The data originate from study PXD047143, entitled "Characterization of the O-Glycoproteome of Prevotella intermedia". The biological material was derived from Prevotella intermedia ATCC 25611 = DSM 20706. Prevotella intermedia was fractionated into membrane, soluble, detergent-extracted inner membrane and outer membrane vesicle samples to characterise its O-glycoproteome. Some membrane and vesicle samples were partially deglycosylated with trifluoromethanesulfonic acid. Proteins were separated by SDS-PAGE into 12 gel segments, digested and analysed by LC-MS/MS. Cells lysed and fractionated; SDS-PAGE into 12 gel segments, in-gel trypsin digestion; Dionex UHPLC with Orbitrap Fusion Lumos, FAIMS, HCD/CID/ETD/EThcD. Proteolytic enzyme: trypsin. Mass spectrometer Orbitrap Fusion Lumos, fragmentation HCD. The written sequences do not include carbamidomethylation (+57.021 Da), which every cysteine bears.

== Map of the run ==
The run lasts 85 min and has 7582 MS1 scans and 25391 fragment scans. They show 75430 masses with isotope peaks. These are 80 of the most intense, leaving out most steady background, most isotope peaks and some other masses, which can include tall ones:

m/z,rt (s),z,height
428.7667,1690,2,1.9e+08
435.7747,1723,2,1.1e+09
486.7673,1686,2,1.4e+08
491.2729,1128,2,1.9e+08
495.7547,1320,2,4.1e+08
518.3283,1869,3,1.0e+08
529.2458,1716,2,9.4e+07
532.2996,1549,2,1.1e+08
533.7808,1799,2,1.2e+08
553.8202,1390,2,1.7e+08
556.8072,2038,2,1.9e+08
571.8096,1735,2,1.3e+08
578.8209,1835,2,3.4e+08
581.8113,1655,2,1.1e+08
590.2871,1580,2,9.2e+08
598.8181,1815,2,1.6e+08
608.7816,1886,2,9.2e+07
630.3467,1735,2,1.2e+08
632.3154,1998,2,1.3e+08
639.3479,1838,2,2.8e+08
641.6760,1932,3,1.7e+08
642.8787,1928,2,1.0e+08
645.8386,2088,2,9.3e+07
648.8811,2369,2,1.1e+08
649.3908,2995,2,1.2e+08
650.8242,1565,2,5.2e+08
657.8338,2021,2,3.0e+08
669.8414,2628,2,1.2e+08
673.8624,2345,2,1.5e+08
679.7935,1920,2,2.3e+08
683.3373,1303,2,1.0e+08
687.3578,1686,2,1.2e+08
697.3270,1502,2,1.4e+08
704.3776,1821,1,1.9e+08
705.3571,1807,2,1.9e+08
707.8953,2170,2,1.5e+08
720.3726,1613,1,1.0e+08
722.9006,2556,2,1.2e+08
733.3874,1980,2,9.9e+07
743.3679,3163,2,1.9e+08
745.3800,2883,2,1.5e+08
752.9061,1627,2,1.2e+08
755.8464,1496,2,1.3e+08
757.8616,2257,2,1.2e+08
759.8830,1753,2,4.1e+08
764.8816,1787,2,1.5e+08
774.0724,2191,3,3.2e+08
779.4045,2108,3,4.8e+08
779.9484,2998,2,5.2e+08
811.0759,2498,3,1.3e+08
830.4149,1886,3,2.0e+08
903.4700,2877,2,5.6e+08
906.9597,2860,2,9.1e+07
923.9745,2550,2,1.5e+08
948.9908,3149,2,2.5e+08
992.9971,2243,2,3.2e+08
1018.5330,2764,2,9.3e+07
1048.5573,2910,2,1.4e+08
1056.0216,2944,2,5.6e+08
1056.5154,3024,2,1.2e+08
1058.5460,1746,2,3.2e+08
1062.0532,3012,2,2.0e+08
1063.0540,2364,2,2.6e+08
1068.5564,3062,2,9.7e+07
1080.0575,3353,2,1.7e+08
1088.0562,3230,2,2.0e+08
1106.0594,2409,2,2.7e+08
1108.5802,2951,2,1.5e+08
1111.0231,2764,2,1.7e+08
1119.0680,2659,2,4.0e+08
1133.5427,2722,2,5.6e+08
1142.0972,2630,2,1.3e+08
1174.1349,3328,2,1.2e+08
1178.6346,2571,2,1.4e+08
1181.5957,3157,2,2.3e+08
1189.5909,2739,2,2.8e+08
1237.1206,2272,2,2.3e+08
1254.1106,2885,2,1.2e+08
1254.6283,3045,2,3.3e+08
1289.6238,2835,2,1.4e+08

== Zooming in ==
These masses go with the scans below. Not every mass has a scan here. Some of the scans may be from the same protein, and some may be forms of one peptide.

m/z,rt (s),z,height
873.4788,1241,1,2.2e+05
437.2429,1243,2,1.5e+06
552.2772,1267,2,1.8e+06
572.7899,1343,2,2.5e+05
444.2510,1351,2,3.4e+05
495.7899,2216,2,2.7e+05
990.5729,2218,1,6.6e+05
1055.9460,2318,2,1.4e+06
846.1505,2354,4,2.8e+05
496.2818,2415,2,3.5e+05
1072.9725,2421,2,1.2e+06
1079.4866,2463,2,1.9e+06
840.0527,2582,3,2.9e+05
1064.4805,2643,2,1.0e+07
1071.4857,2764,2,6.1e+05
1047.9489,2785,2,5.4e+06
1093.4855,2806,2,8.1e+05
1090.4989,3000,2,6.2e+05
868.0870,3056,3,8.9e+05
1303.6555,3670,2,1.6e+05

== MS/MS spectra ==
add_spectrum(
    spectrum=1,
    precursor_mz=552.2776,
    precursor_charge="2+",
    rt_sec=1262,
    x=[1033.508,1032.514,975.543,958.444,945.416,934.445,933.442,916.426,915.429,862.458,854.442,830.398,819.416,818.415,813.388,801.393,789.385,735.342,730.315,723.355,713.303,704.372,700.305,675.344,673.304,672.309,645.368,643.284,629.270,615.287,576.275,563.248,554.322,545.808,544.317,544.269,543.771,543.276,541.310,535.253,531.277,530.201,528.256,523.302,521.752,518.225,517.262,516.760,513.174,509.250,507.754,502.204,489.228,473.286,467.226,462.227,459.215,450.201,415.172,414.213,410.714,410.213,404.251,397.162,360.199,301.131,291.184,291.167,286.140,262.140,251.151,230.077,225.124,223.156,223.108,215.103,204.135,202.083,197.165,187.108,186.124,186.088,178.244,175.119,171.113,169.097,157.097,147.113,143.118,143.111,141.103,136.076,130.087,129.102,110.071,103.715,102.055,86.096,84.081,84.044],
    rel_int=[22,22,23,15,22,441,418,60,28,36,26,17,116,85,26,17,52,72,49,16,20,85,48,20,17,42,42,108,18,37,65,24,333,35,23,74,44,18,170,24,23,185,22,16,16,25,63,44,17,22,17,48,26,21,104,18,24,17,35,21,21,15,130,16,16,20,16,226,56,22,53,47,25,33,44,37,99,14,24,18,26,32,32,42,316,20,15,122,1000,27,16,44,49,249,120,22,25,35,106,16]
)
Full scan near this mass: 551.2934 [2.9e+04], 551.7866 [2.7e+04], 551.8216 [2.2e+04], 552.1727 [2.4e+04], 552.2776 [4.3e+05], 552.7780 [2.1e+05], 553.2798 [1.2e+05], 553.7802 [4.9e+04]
Rank 1: AVN[Deamidated]NYHISGK
Confidence: 0.99
Other candidates: none in contention
From: Aspartate ammonia-lyase (aspA, A0A2M8TWL4)
Ions assigned: Imm-K-NH3 84.081; Imm-L/I 86.096; Imm-H 110.071; y1-H2O 129.102; y1-NH3 130.087; Imm-Y 136.076; a2 143.118; y1 147.113; b2 171.113; y2-H2O 186.124; y2-NH3 187.108; internal N[Deamidated]N-CO 202.083; y2 204.135; internal VN[Deamidated] 215.103; internal HI-CO 223.156; internal N[Deamidated]N 230.077; internal HI 251.151; b3 286.140; y3 291.167; internal YH 301.131; y4 404.251; internal YHI 414.213; internal NYH 415.172; y8++ 467.226; y9-H2O++ 507.754; y9++ 516.760; y5-H2O 523.302; internal NYHI 528.256; internal N[Deamidated]NYH 530.201; a5 535.253; y5 541.310; precursor-H2O++ 543.276; precursor-NH3++ 543.771; b5 563.248; a6 672.309; b6 700.305; y6 704.372; y7-NH3 801.393; b7 813.388; y7 818.415; y8-H2O 915.429; y8-NH3 916.426; y8 933.442; y8 isotope 934.445; y9 1032.514; y9 isotope 1033.508

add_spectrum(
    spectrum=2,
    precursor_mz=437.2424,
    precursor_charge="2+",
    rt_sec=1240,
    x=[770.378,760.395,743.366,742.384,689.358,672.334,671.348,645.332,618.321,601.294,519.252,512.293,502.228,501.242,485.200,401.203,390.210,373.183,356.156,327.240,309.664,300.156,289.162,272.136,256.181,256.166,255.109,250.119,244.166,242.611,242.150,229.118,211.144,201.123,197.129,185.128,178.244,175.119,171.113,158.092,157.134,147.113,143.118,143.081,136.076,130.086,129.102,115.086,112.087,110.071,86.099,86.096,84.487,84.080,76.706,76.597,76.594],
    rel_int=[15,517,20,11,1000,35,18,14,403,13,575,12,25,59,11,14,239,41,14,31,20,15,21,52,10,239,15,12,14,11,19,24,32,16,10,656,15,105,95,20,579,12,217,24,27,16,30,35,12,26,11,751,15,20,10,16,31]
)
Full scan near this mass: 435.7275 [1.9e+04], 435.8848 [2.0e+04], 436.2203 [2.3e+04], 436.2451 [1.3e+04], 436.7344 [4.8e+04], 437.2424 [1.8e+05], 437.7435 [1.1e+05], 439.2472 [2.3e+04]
Rank 1: LAAVETNR
Confidence: 0.99
Other candidates: none in contention
From: Aspartate ammonia-lyase (aspA, A0A2M8TWL4)
Ions assigned: Imm-L/I 86.096; Imm-R-NH3 112.087; internal AA-CO 115.086; internal AA 143.081; internal AV-CO 143.118; a2 157.134; y1-NH3 158.092; internal AV 171.113; y1 175.119; b2 185.128; internal VE-CO 201.123; internal VE 229.118; internal AAV 242.150; b3 256.166; y2-NH3 272.136; y2 289.162; internal AVE 300.156; y5++ 309.664; y3-NH3 373.183; y3 390.210; internal AVET 401.203; y4-H2O 501.242; y4-NH3 502.228; y4 519.252; y5-NH3 601.294; y5 618.321; y6-H2O 671.348; y6-NH3 672.334; y6 689.358; y7-H2O 742.384; y7-NH3 743.366; y7 760.395

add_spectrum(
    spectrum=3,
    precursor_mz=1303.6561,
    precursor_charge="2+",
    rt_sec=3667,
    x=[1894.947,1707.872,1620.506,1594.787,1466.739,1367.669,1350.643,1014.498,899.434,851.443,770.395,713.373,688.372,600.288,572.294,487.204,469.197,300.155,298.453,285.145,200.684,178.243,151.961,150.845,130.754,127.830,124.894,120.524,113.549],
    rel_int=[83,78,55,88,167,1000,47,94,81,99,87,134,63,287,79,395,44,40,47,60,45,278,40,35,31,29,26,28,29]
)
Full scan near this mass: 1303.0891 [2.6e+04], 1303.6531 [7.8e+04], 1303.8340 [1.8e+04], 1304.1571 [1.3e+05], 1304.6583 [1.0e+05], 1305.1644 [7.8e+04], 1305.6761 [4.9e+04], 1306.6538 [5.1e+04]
Rank 1: [Acetyl]-IESDLLGELQVPANAYYGVQTQR
Confidence: 0.90
Other candidates: none in contention
From: Aspartate ammonia-lyase (aspA, A0A2M8TWL4)
Ions assigned: b2 285.145; internal LGE 300.155; b4-H2O 469.197; b4 487.204; a5 572.294; b5 600.288; y6 688.372; b6 713.373; b7 770.395; y7 851.443; b8 899.434; y8 1014.498; y12-NH3 1350.643; y12 1367.669; y13 1466.739; y14 1594.787; y15 1707.872

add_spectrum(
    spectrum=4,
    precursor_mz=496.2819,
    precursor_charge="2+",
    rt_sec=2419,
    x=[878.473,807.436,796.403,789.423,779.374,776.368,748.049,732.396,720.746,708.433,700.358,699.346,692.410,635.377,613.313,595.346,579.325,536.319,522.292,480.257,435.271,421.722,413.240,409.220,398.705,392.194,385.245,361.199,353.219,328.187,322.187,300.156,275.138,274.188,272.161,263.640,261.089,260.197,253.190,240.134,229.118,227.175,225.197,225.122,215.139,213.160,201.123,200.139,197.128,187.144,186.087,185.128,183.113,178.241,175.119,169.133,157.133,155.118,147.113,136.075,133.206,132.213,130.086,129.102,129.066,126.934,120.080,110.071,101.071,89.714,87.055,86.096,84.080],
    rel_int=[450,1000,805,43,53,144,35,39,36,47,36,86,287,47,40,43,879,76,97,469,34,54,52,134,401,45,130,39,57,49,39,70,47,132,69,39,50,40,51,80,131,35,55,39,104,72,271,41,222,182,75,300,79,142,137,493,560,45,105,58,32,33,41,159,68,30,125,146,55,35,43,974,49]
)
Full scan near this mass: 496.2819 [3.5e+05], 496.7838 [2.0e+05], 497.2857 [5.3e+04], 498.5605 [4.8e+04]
Rank 1: LAN[Deamidated]LVASFR
Confidence: 0.99
Other candidates: none in contention
From: a variant or close relative of Aspartate ammonia-lyase (aspA, A0A2M8TWL4)
Ions assigned: Imm-L/I 86.096; Imm-F 120.080; a2 157.133; y1 175.119; b2 185.128; internal N[Deamidated]L-CO 201.123; internal LV 213.160; internal N[Deamidated]L 229.118; a3 272.161; b3 300.156; y2 322.187; internal N[Deamidated]LV 328.187; a4 385.245; y3-NH3 392.194; y3 409.220; b4 413.240; y4 480.257; y5 579.325; y6 692.410; y7-H2O 789.423; y7 807.436; y8 878.473

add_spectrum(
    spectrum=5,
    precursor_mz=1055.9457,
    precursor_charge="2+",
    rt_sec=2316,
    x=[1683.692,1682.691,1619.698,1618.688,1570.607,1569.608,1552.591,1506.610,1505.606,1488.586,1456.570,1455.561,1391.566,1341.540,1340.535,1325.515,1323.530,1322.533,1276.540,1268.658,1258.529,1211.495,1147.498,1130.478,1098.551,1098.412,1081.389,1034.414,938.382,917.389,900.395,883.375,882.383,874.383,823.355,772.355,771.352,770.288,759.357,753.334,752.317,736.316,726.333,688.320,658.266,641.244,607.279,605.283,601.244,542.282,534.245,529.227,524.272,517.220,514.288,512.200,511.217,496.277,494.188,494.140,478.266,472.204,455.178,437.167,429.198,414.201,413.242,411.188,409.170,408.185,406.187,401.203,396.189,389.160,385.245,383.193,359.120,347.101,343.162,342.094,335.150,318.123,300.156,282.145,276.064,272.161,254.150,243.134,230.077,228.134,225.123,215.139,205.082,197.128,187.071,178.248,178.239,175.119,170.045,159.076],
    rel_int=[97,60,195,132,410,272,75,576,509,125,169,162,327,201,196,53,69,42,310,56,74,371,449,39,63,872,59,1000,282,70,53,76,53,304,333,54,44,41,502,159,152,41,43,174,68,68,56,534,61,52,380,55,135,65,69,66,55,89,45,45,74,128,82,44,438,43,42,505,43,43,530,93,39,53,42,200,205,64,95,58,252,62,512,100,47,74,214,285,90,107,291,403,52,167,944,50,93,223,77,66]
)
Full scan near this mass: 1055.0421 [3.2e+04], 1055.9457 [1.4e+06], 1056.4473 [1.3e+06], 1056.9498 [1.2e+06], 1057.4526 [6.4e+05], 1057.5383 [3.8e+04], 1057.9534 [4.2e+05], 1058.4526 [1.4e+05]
Rank 1: ELGEINDEICDAM[Oxidation]AQACR
Confidence: 0.99
Other candidates: none in contention
From: Aspartate ammonia-lyase (aspA, A0A2M8TWL4)
Ions assigned: internal GE-CO 159.076; y1 175.119; internal GE 187.071; a2 215.139; b2-H2O 225.123; internal IN 228.134; internal ND 230.077; b2 243.134; a3 272.161; internal CD 276.064; b3-H2O 282.145; b3 300.156; y2-NH3 318.123; y2 335.150; internal IND 343.162; internal CDA 347.101; internal NDE 359.120; y3-NH3 389.160; a4 401.203; y3 406.187; b4-H2O 411.188; internal LGEI 413.242; internal GEIN 414.201; b4 429.198; internal EIND 472.204; internal CDAM[Oxidation] 494.140; a5 514.288; y4-NH3 517.220; b5-H2O 524.272; y4 534.245; b5 542.282; y5 605.283; y6-CH4SO 688.320; y6 752.317; y7-CH4SO 759.357; b7 771.352; y7 823.355; y8-CH4SO 874.383; b8-H2O 882.383; b8-NH3 883.375; b8 900.395; y8 938.382; y9-CH4SO 1034.414; y9-NH3 1081.389; y9 1098.412; y10-CH4SO 1147.498; y10 1211.495; y11-CH4SO 1276.540; y11-H2O 1322.533; y11 1340.535; y11 isotope 1341.540; y12-CH4SO 1391.566; y12 1455.561; y12 isotope 1456.570; b13-H2O 1488.586; y13-CH4SO 1505.606; b13 1506.610; y13-NH3 1552.591; y13 1569.608; y13 isotope 1570.607; y14-CH4SO 1618.688; y14-CH4SO isotope 1619.698; y14 1682.691; y14 isotope 1683.692

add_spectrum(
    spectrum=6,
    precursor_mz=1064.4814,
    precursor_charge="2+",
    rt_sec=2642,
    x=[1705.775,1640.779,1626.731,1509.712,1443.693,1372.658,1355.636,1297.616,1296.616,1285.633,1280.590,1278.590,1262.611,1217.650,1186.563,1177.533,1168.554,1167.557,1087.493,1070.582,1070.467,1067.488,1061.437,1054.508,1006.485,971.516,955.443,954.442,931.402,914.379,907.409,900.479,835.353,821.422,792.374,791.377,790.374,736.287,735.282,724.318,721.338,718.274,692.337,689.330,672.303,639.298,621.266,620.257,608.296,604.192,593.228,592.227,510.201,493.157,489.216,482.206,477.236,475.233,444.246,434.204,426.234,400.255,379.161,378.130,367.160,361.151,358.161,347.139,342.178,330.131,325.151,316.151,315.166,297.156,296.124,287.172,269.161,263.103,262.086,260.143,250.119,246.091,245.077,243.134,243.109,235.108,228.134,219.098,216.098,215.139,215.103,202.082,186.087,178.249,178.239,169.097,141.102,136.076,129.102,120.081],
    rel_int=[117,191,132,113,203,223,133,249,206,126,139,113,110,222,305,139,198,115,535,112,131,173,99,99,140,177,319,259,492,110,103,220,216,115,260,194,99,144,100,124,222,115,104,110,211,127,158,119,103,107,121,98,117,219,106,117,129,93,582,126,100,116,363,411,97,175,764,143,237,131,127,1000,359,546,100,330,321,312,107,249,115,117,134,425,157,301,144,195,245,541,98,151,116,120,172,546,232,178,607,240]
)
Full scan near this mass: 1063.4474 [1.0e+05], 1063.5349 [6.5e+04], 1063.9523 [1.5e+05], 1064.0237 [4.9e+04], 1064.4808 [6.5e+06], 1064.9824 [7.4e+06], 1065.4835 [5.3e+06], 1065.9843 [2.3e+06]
Rank 1: LEDFDDVQNVYTNMKPAE
Confidence: 0.98
Other candidates: none in contention
From: Probable transcriptional regulatory protein CLI71_02675 (CLI71_02675, A0A0H5B4E8)
Ions assigned: Imm-F 120.081; Imm-Y 136.076; a2 215.139; y2 219.098; b2 243.134; y3 316.151; internal DDV 330.131; internal VQN 342.178; internal TNM 347.139; b3 358.161; internal YTN-H2O 361.151; internal DFD 378.130; internal YTN 379.161; y4-H2O 426.234; y4 444.246; internal TNMK 475.233; internal DFDD 493.157; internal YTNM 510.201; b5 620.257; y11-NH3++ 639.298; y6-NH3 672.303; y6 689.330; b6 735.282; y7 790.374; b16++ 955.443

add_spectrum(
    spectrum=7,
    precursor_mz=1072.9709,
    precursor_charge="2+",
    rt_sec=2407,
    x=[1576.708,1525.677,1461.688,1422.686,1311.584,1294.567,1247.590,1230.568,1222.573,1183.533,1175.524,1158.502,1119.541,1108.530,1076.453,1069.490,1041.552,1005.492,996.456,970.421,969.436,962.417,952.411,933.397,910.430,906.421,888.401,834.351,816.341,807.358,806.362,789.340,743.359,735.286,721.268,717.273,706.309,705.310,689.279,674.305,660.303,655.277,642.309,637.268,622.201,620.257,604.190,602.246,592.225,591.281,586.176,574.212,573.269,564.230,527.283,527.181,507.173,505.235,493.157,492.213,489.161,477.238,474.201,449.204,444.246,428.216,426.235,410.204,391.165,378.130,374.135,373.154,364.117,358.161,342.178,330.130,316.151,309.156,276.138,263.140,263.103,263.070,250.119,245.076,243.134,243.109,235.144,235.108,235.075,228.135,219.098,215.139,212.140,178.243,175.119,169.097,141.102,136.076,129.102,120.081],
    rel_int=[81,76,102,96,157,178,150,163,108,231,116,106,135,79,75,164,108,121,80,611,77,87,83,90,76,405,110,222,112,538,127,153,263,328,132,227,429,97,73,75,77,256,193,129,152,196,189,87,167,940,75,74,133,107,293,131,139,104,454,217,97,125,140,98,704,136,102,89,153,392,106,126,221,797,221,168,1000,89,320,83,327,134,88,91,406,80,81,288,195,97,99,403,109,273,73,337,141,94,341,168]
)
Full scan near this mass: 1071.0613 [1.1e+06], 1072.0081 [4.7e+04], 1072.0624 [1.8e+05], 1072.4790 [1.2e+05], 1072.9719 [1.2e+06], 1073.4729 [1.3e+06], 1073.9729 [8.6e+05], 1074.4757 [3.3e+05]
Against scan 6, this peptide measures about 16.98 Da heavier. Recurring here: that scan's b2, b3, b5, b6, y2, y3 and y4. Shifted by that mass: scan 6's y6 to 706.309, y7 to 807.358.
Rank 1: LEDFDDVQNVYTN[Deamidated]M[Oxidation]KPAE
Confidence: 0.99
Other candidates: none in contention
From: Probable transcriptional regulatory protein CLI71_02675 (CLI71_02675, A0A0H5B4E8)
Ions assigned: Imm-F 120.081; Imm-Y 136.076; internal PA-CO 141.102; internal PA 169.097; a2 215.139; y2 219.098; internal VQ 228.135; internal N[Deamidated]M[Oxidation]-CO 235.075; internal DF-CO 235.108; internal VY-CO 235.144; internal QN 243.109; b2 243.134; internal ED 245.076; internal N[Deamidated]M[Oxidation] 263.070; internal DF 263.103; internal VY 263.140; internal M[Oxidation]K 276.138; y3 316.151; internal DDV 330.130; internal VQN 342.178; b3 358.161; internal TN[Deamidated]M[Oxidation] 364.117; internal DFD 378.130; internal N[Deamidated]M[Oxidation]K 391.165; y4-H2O 426.235; y4 444.246; a4 477.238; internal TN[Deamidated]M[Oxidation]K 492.213; internal DFDD 493.157; b4 505.235; internal EDFD 507.173; internal YTN[Deamidated]M[Oxidation] 527.181; y5-CH4SO 527.283; y5-H2O 573.269; y5 591.281; b5-H2O 602.246; b5 620.257; y6-CH4SO 642.309; y6-NH3 689.279; y6 706.309; b6-H2O 717.273; b6 735.286; y7-CH4SO 743.359; y7-H2O 789.340; a7 806.362; y7 807.358; b7-H2O 816.341; b7 834.351; y8-CH4SO 906.421; y8-H2O 952.411; b8 962.417; y8 970.421; y9-CH4SO 1005.492; y9 1069.490; b9 1076.453; y10-CH4SO 1119.541; b10-NH3 1158.502; b10 1175.524; y10 1183.533; y11-CH4SO 1247.590; y11-NH3 1294.567; y11 1311.584; y13-CH4SO 1461.688; y13 1525.677; y14-CH4SO 1576.708

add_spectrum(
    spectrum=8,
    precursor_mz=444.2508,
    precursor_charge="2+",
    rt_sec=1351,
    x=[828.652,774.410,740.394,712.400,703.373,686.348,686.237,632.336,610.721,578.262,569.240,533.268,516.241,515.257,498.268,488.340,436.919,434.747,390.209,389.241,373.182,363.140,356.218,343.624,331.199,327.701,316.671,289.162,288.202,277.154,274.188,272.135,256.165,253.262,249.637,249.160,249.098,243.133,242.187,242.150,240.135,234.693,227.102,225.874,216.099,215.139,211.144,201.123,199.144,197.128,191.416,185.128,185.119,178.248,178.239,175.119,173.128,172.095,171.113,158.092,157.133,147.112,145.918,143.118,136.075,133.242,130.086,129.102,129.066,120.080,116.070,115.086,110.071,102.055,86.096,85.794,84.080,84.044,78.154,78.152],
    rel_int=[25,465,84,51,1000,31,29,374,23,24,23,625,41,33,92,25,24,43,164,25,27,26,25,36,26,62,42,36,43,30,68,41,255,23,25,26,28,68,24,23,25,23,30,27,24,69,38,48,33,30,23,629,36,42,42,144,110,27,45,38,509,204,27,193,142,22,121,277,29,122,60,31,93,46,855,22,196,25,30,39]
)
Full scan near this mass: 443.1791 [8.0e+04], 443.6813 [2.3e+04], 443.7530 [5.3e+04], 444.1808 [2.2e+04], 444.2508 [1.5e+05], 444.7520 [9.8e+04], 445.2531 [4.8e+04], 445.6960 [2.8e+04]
Relative to scan 2, this peptide measures about 14.02 Da heavier. Shared peaks include that scan's b2, b3, y1, y2 and y3. Moved by the same mass, divided by the ion's charge: that scan's y4 to 533.268, y5 to 632.336, y5++ to 316.671, y6 to 703.373, y7 to 774.410.
Rank 1: LAAVE[Methyl]TNR
Confidence: 0.90
Other candidates: none in contention
From: Aspartate ammonia-lyase (aspA, A0A2M8TWL4)
Ions assigned: Imm-L/I 86.096; internal AV-CO 143.118; a2 157.133; y1-NH3 158.092; internal AV 171.113; y1 175.119; b2 185.128; internal VE[Methyl]-CO 215.139; internal TN 216.099; internal AAV 242.150; internal VE[Methyl] 243.133; b3 256.165; y2-NH3 272.135; y2 289.162; y5++ 316.671; y3-NH3 373.182; y3 390.209; y4-H2O 515.257; y4-NH3 516.241; y4 533.268; y5 632.336; y6-NH3 686.348; y6 703.373; y7 774.410

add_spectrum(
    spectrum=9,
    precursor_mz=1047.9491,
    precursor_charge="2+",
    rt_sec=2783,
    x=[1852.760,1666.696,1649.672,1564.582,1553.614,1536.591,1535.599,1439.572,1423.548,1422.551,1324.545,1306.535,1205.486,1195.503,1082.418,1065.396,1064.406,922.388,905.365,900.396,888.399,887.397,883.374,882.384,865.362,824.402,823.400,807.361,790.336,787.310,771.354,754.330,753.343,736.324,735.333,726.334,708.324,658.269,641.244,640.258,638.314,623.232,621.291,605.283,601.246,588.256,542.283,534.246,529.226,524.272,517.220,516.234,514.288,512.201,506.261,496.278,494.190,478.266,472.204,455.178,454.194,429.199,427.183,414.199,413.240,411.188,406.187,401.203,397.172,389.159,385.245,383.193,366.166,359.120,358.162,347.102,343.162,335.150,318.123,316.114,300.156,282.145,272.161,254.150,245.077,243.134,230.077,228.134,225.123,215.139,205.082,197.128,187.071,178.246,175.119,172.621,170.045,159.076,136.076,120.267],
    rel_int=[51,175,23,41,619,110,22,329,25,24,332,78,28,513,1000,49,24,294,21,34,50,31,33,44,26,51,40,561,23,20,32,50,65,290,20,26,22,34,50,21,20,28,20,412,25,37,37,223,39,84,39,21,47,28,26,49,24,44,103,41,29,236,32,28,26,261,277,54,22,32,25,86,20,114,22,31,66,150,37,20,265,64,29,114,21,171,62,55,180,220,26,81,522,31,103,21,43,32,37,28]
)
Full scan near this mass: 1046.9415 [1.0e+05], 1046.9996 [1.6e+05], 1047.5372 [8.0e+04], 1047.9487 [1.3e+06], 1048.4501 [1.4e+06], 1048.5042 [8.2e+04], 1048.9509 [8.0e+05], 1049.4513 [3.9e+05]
Compared with scan 5, the neutral mass is about 15.99 Da lighter. Shared peaks include scan 5's b5, b7, b8, y1, y2, y3, y4 and y5. Shifted by that mass: scan 5's y6 to 736.324, y7 to 807.361, y8 to 922.388, y9 to 1082.418, y10 to 1195.503.
Rank 1: ELGEINDEICDAMAQACR
Confidence: 0.99
Other candidates: none in contention
From: Aspartate ammonia-lyase (aspA, A0A2M8TWL4)
Ions assigned: internal GE-CO 159.076; y1 175.119; internal GE 187.071; a2 215.139; b2-H2O 225.123; internal IN 228.134; internal ND 230.077; b2 243.134; internal DE 245.077; a3 272.161; b3-H2O 282.145; b3 300.156; y2-NH3 318.123; y2 335.150; internal IND 343.162; internal CDA 347.102; internal DEI 358.162; internal NDE 359.120; y3-NH3 389.159; a4 401.203; y3 406.187; b4-H2O 411.188; internal LGEI 413.240; internal GEIN 414.199; b4 429.199; internal EIND 472.204; a5 514.288; y4-H2O 516.234; y4-NH3 517.220; b5-H2O 524.272; y4 534.246; b5 542.283; y5-NH3 588.256; y5 605.283; b6-H2O 638.314; y6 736.324; b7-H2O 753.343; b7-NH3 754.330; b7 771.354; y7-NH3 790.336; y7 807.361; b8-H2O 882.384; b8-NH3 883.374; b8 900.396; y8-NH3 905.365; y8 922.388; y9-H2O 1064.406; y9-NH3 1065.396; y9 1082.418; y10 1195.503; y11-H2O 1306.535; y11 1324.545; y12-NH3 1422.551; y12-NH3 isotope 1423.548; y12 1439.572; y13-H2O 1535.599; y13-NH3 1536.591; y13 1553.614; y14-NH3 1649.672; y14 1666.696; y16 1852.760

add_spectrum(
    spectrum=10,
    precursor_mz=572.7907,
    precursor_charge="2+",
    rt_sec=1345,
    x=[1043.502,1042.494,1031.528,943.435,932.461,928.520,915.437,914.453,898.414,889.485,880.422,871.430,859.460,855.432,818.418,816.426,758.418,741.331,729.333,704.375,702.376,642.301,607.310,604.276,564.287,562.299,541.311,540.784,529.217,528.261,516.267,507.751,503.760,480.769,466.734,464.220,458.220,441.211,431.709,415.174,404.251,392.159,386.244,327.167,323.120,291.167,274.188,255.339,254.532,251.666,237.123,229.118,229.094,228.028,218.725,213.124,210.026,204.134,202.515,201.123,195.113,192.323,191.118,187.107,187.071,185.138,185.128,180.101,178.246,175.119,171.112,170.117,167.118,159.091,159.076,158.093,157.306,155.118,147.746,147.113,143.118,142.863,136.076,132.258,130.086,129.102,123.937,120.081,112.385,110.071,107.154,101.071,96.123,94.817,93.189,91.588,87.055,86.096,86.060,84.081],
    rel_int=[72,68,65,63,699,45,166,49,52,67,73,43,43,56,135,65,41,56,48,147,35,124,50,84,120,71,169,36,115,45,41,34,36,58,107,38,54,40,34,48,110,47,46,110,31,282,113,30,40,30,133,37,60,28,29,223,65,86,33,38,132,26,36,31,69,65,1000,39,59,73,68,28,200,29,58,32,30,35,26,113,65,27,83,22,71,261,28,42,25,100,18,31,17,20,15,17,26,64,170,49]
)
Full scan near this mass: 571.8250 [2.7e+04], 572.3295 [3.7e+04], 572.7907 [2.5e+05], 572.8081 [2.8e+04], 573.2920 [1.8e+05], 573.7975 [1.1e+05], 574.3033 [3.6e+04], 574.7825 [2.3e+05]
Relative to scan 1, this peptide measures about 41.03 Da heavier. Recurring here: that scan's y1, y2, y3, y4, y5, y6 and y7. Moved by the same mass: scan 1's b3 to 327.167, b5 to 604.276, b6 to 741.331.
Rank 1: [Acetyl]-AVNNYHISGK
Confidence: 0.85
Other candidates: none in contention
From: Aspartate ammonia-lyase (aspA, A0A2M8TWL4)
Ions assigned: Imm-K-NH3 84.081; a1 86.060; Imm-L/I 86.096; Imm-N 87.055; Imm-H 110.071; y1-H2O 129.102; y1-NH3 130.086; Imm-Y 136.076; y1 147.113; a2 185.128; y2-NH3 187.107; b2-H2O 195.113; internal IS 201.123; y2 204.134; b2 213.124; internal NN 229.094; y3 291.167; b3 327.167; y4-H2O 386.244; internal NNY 392.159; y4 404.251; internal NYH 415.174; b4 441.211; y8-NH3++ 458.220; y8++ 466.734; y9-NH3++ 507.751; y9++ 516.267; internal NYHI 528.261; internal NNYH 529.217; y5 541.311; b5 604.276; y6 704.375; b6 741.331; y7 818.418; y8-H2O 914.453; y8-NH3 915.437; y8 932.461; y9 1031.528

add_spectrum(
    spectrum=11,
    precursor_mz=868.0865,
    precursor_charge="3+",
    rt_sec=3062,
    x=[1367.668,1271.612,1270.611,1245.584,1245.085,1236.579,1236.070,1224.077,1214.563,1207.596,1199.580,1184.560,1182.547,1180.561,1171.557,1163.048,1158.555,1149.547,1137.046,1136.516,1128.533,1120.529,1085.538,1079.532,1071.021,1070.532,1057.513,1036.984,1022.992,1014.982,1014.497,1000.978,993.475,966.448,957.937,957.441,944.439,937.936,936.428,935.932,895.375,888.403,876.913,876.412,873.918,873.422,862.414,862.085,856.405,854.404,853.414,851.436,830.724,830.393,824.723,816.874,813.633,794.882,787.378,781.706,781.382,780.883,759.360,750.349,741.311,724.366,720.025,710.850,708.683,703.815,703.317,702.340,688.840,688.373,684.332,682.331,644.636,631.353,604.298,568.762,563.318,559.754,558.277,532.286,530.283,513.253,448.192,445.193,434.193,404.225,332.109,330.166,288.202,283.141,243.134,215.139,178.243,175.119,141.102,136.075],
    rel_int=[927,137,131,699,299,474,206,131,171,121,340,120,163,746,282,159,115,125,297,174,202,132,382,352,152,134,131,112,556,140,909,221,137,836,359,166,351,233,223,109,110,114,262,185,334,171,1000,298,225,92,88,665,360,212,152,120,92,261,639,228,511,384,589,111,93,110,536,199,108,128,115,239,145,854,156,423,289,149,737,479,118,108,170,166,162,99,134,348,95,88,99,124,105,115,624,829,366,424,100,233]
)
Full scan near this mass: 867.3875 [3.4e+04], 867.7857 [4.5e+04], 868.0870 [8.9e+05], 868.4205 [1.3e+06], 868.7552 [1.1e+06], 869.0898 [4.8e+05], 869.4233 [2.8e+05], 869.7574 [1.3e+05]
Against scan 3, this peptide measures about 4.06 Da lighter. The peaks in common include scan 3's y6, y7, y8 and y12. Moved by the same mass: that scan's b8 to 895.375.
Rank 1: IESDLLGELQVPANAYYGVQTQR + a calcium ion in place of two protons (+37.947 Da) (site open)
Confidence: 0.90
Other candidates: none in contention
From: Aspartate ammonia-lyase (aspA, A0A2M8TWL4)
Ions assigned: Imm-Y 136.075; y1 175.119; a2 215.139; b2 243.134; internal PAN 283.141; b3 330.166; internal ESD 332.109; y3 404.225; b4 445.193; a5 530.283; y4 532.286; b5 558.277; y5 631.353; y12++ 684.332; y6 688.373; y21+++ 787.378; y22+++ 830.393; y22+++ isotope 830.724; y7 851.436; precursor-H2O+++ 862.085; precursor-NH3+++ 862.414; b8 895.375; y16++ 937.936; y17-H2O++ 957.441; y17-NH3++ 957.937; y17++ 966.448; y8 1014.497; y18++ 1022.992; y19-H2O++ 1070.532; y19-NH3++ 1071.021; y19++ 1079.532; y9 1085.538; y20-NH3++ 1128.533; b10 1136.516; y20++ 1137.046; y21-H2O++ 1171.557; y21++ 1180.561; y10-NH3 1182.547; y10 1199.580; y22-H2O++ 1236.070; y22-NH3++ 1236.579; y22++ 1245.085; y22++ isotope 1245.584; y11 1270.611; y11 isotope 1271.612; y12 1367.668

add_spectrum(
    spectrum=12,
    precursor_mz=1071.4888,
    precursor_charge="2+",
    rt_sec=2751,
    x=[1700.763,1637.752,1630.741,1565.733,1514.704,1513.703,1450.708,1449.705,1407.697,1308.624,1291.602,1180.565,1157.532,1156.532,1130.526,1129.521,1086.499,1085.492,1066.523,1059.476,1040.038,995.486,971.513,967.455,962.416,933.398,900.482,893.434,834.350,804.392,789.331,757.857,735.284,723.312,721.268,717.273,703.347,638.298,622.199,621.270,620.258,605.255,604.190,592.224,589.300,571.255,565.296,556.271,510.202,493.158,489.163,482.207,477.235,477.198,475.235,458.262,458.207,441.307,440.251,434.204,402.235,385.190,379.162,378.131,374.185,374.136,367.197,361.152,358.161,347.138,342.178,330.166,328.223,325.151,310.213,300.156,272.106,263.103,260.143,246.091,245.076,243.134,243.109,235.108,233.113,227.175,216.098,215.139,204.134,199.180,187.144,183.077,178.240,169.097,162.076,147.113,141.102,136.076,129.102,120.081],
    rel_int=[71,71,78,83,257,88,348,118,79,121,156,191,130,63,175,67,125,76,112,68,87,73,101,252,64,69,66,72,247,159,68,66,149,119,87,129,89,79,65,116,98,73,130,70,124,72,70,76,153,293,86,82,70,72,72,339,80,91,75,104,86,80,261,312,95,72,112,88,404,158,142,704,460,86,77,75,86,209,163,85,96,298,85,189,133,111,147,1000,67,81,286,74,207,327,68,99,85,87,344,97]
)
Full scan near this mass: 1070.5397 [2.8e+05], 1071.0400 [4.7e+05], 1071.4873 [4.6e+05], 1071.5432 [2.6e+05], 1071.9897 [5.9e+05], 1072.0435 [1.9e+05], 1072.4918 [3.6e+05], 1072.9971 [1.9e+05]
Compared with scan 6, the neutral mass is about 14.01 Da heavier. Shared peaks include scan 6's b2, b3, b5 and b6. Moved by the same mass: scan 6's y2 to 233.113, y3 to 330.166, y4 to 458.262, y6 to 703.347, y7 to 804.392.
Rank 1: LEDFDDVQNVYTNMKPAE[Methyl]
Confidence: 0.90
Other candidates: none in contention
From: Probable transcriptional regulatory protein CLI71_02675 (CLI71_02675, A0A0H5B4E8)
Ions assigned: Imm-F 120.081; Imm-Y 136.076; y1 162.076; a2 215.139; y2 233.113; b2 243.134; y3 330.166; internal VQN 342.178; internal TNM 347.138; b3 358.161; internal YTN-H2O 361.152; internal NMK 374.185; internal DFD 378.131; internal YTN 379.162; y4-H2O 440.251; y4 458.262; internal TNMK 475.235; internal FDDV 477.198; internal DFDD 493.158; internal YTNM 510.202; y5 589.300; b5 620.258; y6 703.347; b6-H2O 717.273; b6 735.284; y7 804.392; b7 834.350; b8 962.416; y8 967.455; y9 1066.523; y10 1180.565; y11-NH3 1291.602; y11 1308.624; y12 1407.697; y14 1637.752

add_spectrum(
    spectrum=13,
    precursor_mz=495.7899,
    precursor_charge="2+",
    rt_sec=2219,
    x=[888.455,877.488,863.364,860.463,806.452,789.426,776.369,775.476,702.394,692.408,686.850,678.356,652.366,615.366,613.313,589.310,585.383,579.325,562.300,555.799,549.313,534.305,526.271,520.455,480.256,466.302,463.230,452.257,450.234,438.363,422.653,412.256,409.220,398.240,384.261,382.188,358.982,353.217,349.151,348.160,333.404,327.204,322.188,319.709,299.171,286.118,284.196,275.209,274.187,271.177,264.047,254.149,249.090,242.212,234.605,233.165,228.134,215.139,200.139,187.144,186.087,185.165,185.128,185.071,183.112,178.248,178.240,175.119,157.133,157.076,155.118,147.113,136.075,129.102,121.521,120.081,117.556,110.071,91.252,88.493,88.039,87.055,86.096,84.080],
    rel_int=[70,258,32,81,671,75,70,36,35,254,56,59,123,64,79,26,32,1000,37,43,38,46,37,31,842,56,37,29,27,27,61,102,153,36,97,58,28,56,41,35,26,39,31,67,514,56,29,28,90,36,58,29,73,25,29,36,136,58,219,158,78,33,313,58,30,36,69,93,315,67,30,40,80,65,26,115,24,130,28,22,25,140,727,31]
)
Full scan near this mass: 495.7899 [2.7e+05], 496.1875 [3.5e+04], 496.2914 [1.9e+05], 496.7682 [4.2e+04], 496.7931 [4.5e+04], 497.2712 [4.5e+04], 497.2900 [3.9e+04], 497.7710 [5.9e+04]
Against scan 4, the neutral mass is about 0.98 Da lighter. Shared peaks include scan 4's b2, y1, y2, y3, y4, y5 and y6. Moved by the same mass: scan 4's b3 to 299.171, b4 to 412.256, y7 to 806.452, y8 to 877.488.
Rank 1: LANLVASFR
Confidence: 0.99
Other candidates: none in contention
From: a variant or close relative of Aspartate ammonia-lyase (aspA, A0A2M8TWL4)
Ions assigned: Imm-L/I 86.096; Imm-N 87.055; Imm-F 120.081; a2 157.133; y1 175.119; b2 185.128; internal AN 186.087; internal NL-CO 200.139; internal NL 228.134; a3 271.177; internal LVA 284.196; b3 299.171; y2 322.188; internal NLV 327.204; a4 384.261; internal ANLV 398.240; y3 409.220; b4 412.256; y4-NH3 463.230; y4 480.256; y5-NH3 562.300; y5 579.325; b7-NH3 652.366; y6 692.408; y7-NH3 789.426; y7 806.452; y8-NH3 860.463; y8 877.488

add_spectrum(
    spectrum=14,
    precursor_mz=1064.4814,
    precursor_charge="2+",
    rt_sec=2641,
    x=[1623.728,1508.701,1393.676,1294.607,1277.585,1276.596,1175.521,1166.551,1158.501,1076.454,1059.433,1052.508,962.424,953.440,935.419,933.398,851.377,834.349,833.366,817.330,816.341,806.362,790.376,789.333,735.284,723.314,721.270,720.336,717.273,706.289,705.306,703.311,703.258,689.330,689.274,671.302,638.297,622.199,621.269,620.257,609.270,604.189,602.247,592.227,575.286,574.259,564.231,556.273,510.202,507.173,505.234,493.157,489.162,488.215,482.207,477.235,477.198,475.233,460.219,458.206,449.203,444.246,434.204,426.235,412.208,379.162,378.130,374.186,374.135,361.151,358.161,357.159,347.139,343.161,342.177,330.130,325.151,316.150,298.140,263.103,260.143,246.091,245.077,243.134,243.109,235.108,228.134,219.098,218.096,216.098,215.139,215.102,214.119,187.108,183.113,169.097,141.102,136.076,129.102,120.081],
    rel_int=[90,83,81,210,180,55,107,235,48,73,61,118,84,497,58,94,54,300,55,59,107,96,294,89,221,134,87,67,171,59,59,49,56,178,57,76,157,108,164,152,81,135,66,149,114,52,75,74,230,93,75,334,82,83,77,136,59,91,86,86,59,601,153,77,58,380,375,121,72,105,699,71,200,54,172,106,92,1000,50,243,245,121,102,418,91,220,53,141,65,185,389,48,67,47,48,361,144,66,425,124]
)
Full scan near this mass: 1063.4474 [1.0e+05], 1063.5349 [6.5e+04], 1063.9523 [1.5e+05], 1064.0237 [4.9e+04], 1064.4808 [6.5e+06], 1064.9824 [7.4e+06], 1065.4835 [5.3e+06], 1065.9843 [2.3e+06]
The same precursor as scan 6 and at about the same time. Shared peaks include scan 6's b3, b5, b6, y2, y3, y4, y6 and y7.
Rank 1: LEDFDDVQNVYTNMKPAE
Confidence: 0.99
Other candidates: none in contention
From: Probable transcriptional regulatory protein CLI71_02675 (CLI71_02675, A0A0H5B4E8)
Ions assigned: Imm-F 120.081; Imm-Y 136.076; internal PA-CO 141.102; internal PA 169.097; internal DV-CO 187.108; internal NV 214.119; internal DV 215.102; a2 215.139; internal TN 216.098; internal NM-CO 218.096; y2 219.098; internal VQ 228.134; internal DF-CO 235.108; internal QN 243.109; b2 243.134; internal ED 245.077; internal NM 246.091; internal MK 260.143; internal DF 263.103; y3-H2O 298.140; y3 316.150; internal DDV 330.130; internal VQN 342.177; internal DVQ 343.161; internal TNM 347.139; b3 358.161; internal YTN-H2O 361.151; internal NMK 374.186; internal DFD 378.130; internal YTN 379.162; y4-H2O 426.235; y4 444.246; internal TNMK 475.233; internal FDDV 477.198; a4 477.235; internal DFDD 493.157; b4 505.234; internal EDFD 507.173; internal YTNM 510.202; y5 575.286; b5-H2O 602.247; b5 620.257; y6 689.330; b6-H2O 717.273; b6 735.284; y7 790.376; a7 806.362; b7-H2O 816.341; b7 834.349; y8 953.440; y9 1052.508; b9-NH3 1059.433; b9 1076.454; b10-NH3 1158.501; y10 1166.551; b10 1175.521; y11-H2O 1276.596; y11-NH3 1277.585; y11 1294.607; y12 1393.676; y13 1508.701; y14 1623.728

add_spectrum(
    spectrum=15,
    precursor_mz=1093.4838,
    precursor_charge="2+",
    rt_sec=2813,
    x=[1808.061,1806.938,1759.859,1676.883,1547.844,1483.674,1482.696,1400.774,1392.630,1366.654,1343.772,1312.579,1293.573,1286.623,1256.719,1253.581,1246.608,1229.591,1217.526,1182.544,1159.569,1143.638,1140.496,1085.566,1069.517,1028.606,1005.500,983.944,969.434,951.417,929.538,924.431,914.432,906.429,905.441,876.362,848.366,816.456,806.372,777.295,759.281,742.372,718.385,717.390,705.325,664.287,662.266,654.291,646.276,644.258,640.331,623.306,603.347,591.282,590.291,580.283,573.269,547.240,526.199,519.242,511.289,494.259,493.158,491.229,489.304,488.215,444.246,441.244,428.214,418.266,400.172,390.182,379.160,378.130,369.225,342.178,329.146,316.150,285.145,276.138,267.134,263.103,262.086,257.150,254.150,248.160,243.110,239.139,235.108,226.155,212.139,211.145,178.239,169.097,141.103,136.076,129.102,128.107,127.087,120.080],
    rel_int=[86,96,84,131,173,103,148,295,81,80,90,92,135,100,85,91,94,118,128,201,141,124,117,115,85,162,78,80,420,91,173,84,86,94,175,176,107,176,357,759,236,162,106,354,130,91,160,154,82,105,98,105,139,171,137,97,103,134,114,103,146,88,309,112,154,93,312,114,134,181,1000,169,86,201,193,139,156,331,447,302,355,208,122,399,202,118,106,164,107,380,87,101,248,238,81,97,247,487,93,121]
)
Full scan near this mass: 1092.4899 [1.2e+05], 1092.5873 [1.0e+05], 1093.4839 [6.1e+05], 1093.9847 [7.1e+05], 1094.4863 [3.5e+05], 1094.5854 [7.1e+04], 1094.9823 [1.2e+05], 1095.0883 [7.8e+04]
Relative to scan 7, this peptide measures about 41.03 Da heavier. Shared peaks include that scan's y3, y4 and y5.
Rank 1: [Acetyl]-LEDFDDVQNVYTNM[Oxidation]KPAE
Confidence: 0.85
Other candidates: none in contention
From: Probable transcriptional regulatory protein CLI71_02675 (CLI71_02675, A0A0H5B4E8)
Ions assigned: Imm-F 120.080; a1 128.107; Imm-Y 136.076; a2 257.150; b2-H2O 267.134; b2 285.145; y3 316.150; internal VQN 342.178; internal DFD 378.130; internal YTN 379.160; internal NM[Oxidation]K 390.182; b3 400.172; internal VQNV 441.244; y4 444.246; internal TNM[Oxidation]K 491.229; internal DFDD 493.158; a4 519.242; internal YTNM[Oxidation] 526.199; b4 547.240; y5-H2O 573.269; y5 591.282; b5-H2O 644.258; b5 662.266; y6 705.325; y7-CH4SO 742.372; b6-H2O 759.281; b6 777.295; y7 806.372; a7 848.366; b7 876.362; y8-CH4SO 905.441; y16++ 951.417; y8 969.434; y10 1182.544; b10 1217.526; y11-CH4SO 1246.608; y11-NH3 1293.573

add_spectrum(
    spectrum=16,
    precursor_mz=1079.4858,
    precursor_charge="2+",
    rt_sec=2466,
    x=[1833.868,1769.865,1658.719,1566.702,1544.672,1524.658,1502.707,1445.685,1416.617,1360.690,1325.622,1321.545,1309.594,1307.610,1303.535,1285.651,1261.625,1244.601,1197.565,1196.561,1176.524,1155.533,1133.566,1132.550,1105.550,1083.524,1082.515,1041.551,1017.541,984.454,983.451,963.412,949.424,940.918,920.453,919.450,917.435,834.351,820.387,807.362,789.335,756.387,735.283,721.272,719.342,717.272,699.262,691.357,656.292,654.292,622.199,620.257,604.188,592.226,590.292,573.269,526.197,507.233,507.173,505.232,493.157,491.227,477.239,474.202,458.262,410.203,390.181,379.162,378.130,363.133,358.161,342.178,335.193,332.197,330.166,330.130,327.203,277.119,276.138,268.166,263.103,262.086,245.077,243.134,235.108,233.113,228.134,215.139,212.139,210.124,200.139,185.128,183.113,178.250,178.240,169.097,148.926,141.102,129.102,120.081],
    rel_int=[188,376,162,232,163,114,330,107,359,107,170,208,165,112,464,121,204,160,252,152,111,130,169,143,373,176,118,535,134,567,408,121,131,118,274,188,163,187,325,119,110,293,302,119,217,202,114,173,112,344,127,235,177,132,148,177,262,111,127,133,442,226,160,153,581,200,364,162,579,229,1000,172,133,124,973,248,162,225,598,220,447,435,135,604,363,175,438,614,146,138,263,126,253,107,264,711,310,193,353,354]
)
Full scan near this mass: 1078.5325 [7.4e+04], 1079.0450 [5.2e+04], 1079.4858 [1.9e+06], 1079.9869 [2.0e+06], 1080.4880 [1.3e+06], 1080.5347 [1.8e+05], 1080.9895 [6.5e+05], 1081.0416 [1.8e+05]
Relative to scan 12, this peptide measures about 15.99 Da heavier. Recurring here: that scan's b2, b3, b5, b6, b7, y2, y3 and y4. Shifted by that mass: that scan's y6 to 719.342, y7 to 820.387, y8 to 983.451, y9 to 1082.515, y10 to 1196.561.
Rank 1: LEDFDDVQNVYTNM[Oxidation]KPAE[Methyl]
Confidence: 0.90
Other candidates: none in contention
From: Probable transcriptional regulatory protein CLI71_02675 (CLI71_02675, A0A0H5B4E8)
Ions assigned: Imm-F 120.081; a2 215.139; y2 233.113; b2 243.134; internal DDV 330.130; y3 330.166; internal VQN 342.178; b3 358.161; internal TNM[Oxidation] 363.133; internal DFD 378.130; internal YTN 379.162; internal NM[Oxidation]K 390.181; y4 458.262; internal TNM[Oxidation]K 491.227; internal DFDD 493.157; b4 505.232; internal EDFD 507.173; internal YTNM[Oxidation] 526.197; b5 620.257; b6-H2O 717.272; y6 719.342; b6 735.283; y7-CH4SO 756.387; y7 820.387; b7 834.351; y8-CH4SO 919.450; y16-H2O++ 949.424; y8 983.451; y9 1082.515; y10 1196.561

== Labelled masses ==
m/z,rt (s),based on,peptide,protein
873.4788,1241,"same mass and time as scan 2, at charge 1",LAAVETNR,aspA
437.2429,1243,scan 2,LAAVETNR,aspA
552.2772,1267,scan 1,AVN[Deamidated]NYHISGK,aspA
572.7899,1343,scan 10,[Acetyl]-AVNNYHISGK,aspA
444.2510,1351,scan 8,LAAVE[Methyl]TNR,aspA
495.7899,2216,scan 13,LANLVASFR,a variant or close relative of aspA
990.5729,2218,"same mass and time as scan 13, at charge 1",LANLVASFR,a variant or close relative of aspA
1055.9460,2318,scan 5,ELGEINDEICDAM[Oxidation]AQACR,aspA
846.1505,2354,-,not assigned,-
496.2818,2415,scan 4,LAN[Deamidated]LVASFR,a variant or close relative of aspA
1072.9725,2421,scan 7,LEDFDDVQNVYTN[Deamidated]M[Oxidation]KPAE,Probable transcriptional regulatory protein CLI71_02675 (A0A0H5B4E8)
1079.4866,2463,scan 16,LEDFDDVQNVYTNM[Oxidation]KPAE[Methyl],Probable transcriptional regulatory protein CLI71_02675 (A0A0H5B4E8)
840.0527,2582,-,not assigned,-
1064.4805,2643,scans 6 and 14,LEDFDDVQNVYTNMKPAE,Probable transcriptional regulatory protein CLI71_02675 (A0A0H5B4E8)
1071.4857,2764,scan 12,LEDFDDVQNVYTNMKPAE[Methyl],Probable transcriptional regulatory protein CLI71_02675 (A0A0H5B4E8)
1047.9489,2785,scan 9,ELGEINDEICDAMAQACR,aspA
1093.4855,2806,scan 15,[Acetyl]-LEDFDDVQNVYTNM[Oxidation]KPAE,Probable transcriptional regulatory protein CLI71_02675 (A0A0H5B4E8)
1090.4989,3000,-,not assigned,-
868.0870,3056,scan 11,"IESDLLGELQVPANAYYGVQTQR and a calcium ion in place of two protons (+37.947 Da), position not fixed by the fragments",aspA
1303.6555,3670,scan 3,[Acetyl]-IESDLLGELQVPANAYYGVQTQR,aspA

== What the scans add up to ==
- Scans 1, 2, 3, 4, 5, 8, 9, 10, 11 and 13: 5 peptides of Aspartate ammonia-lyase (aspA, A0A2M8TWL4) or of its close relatives.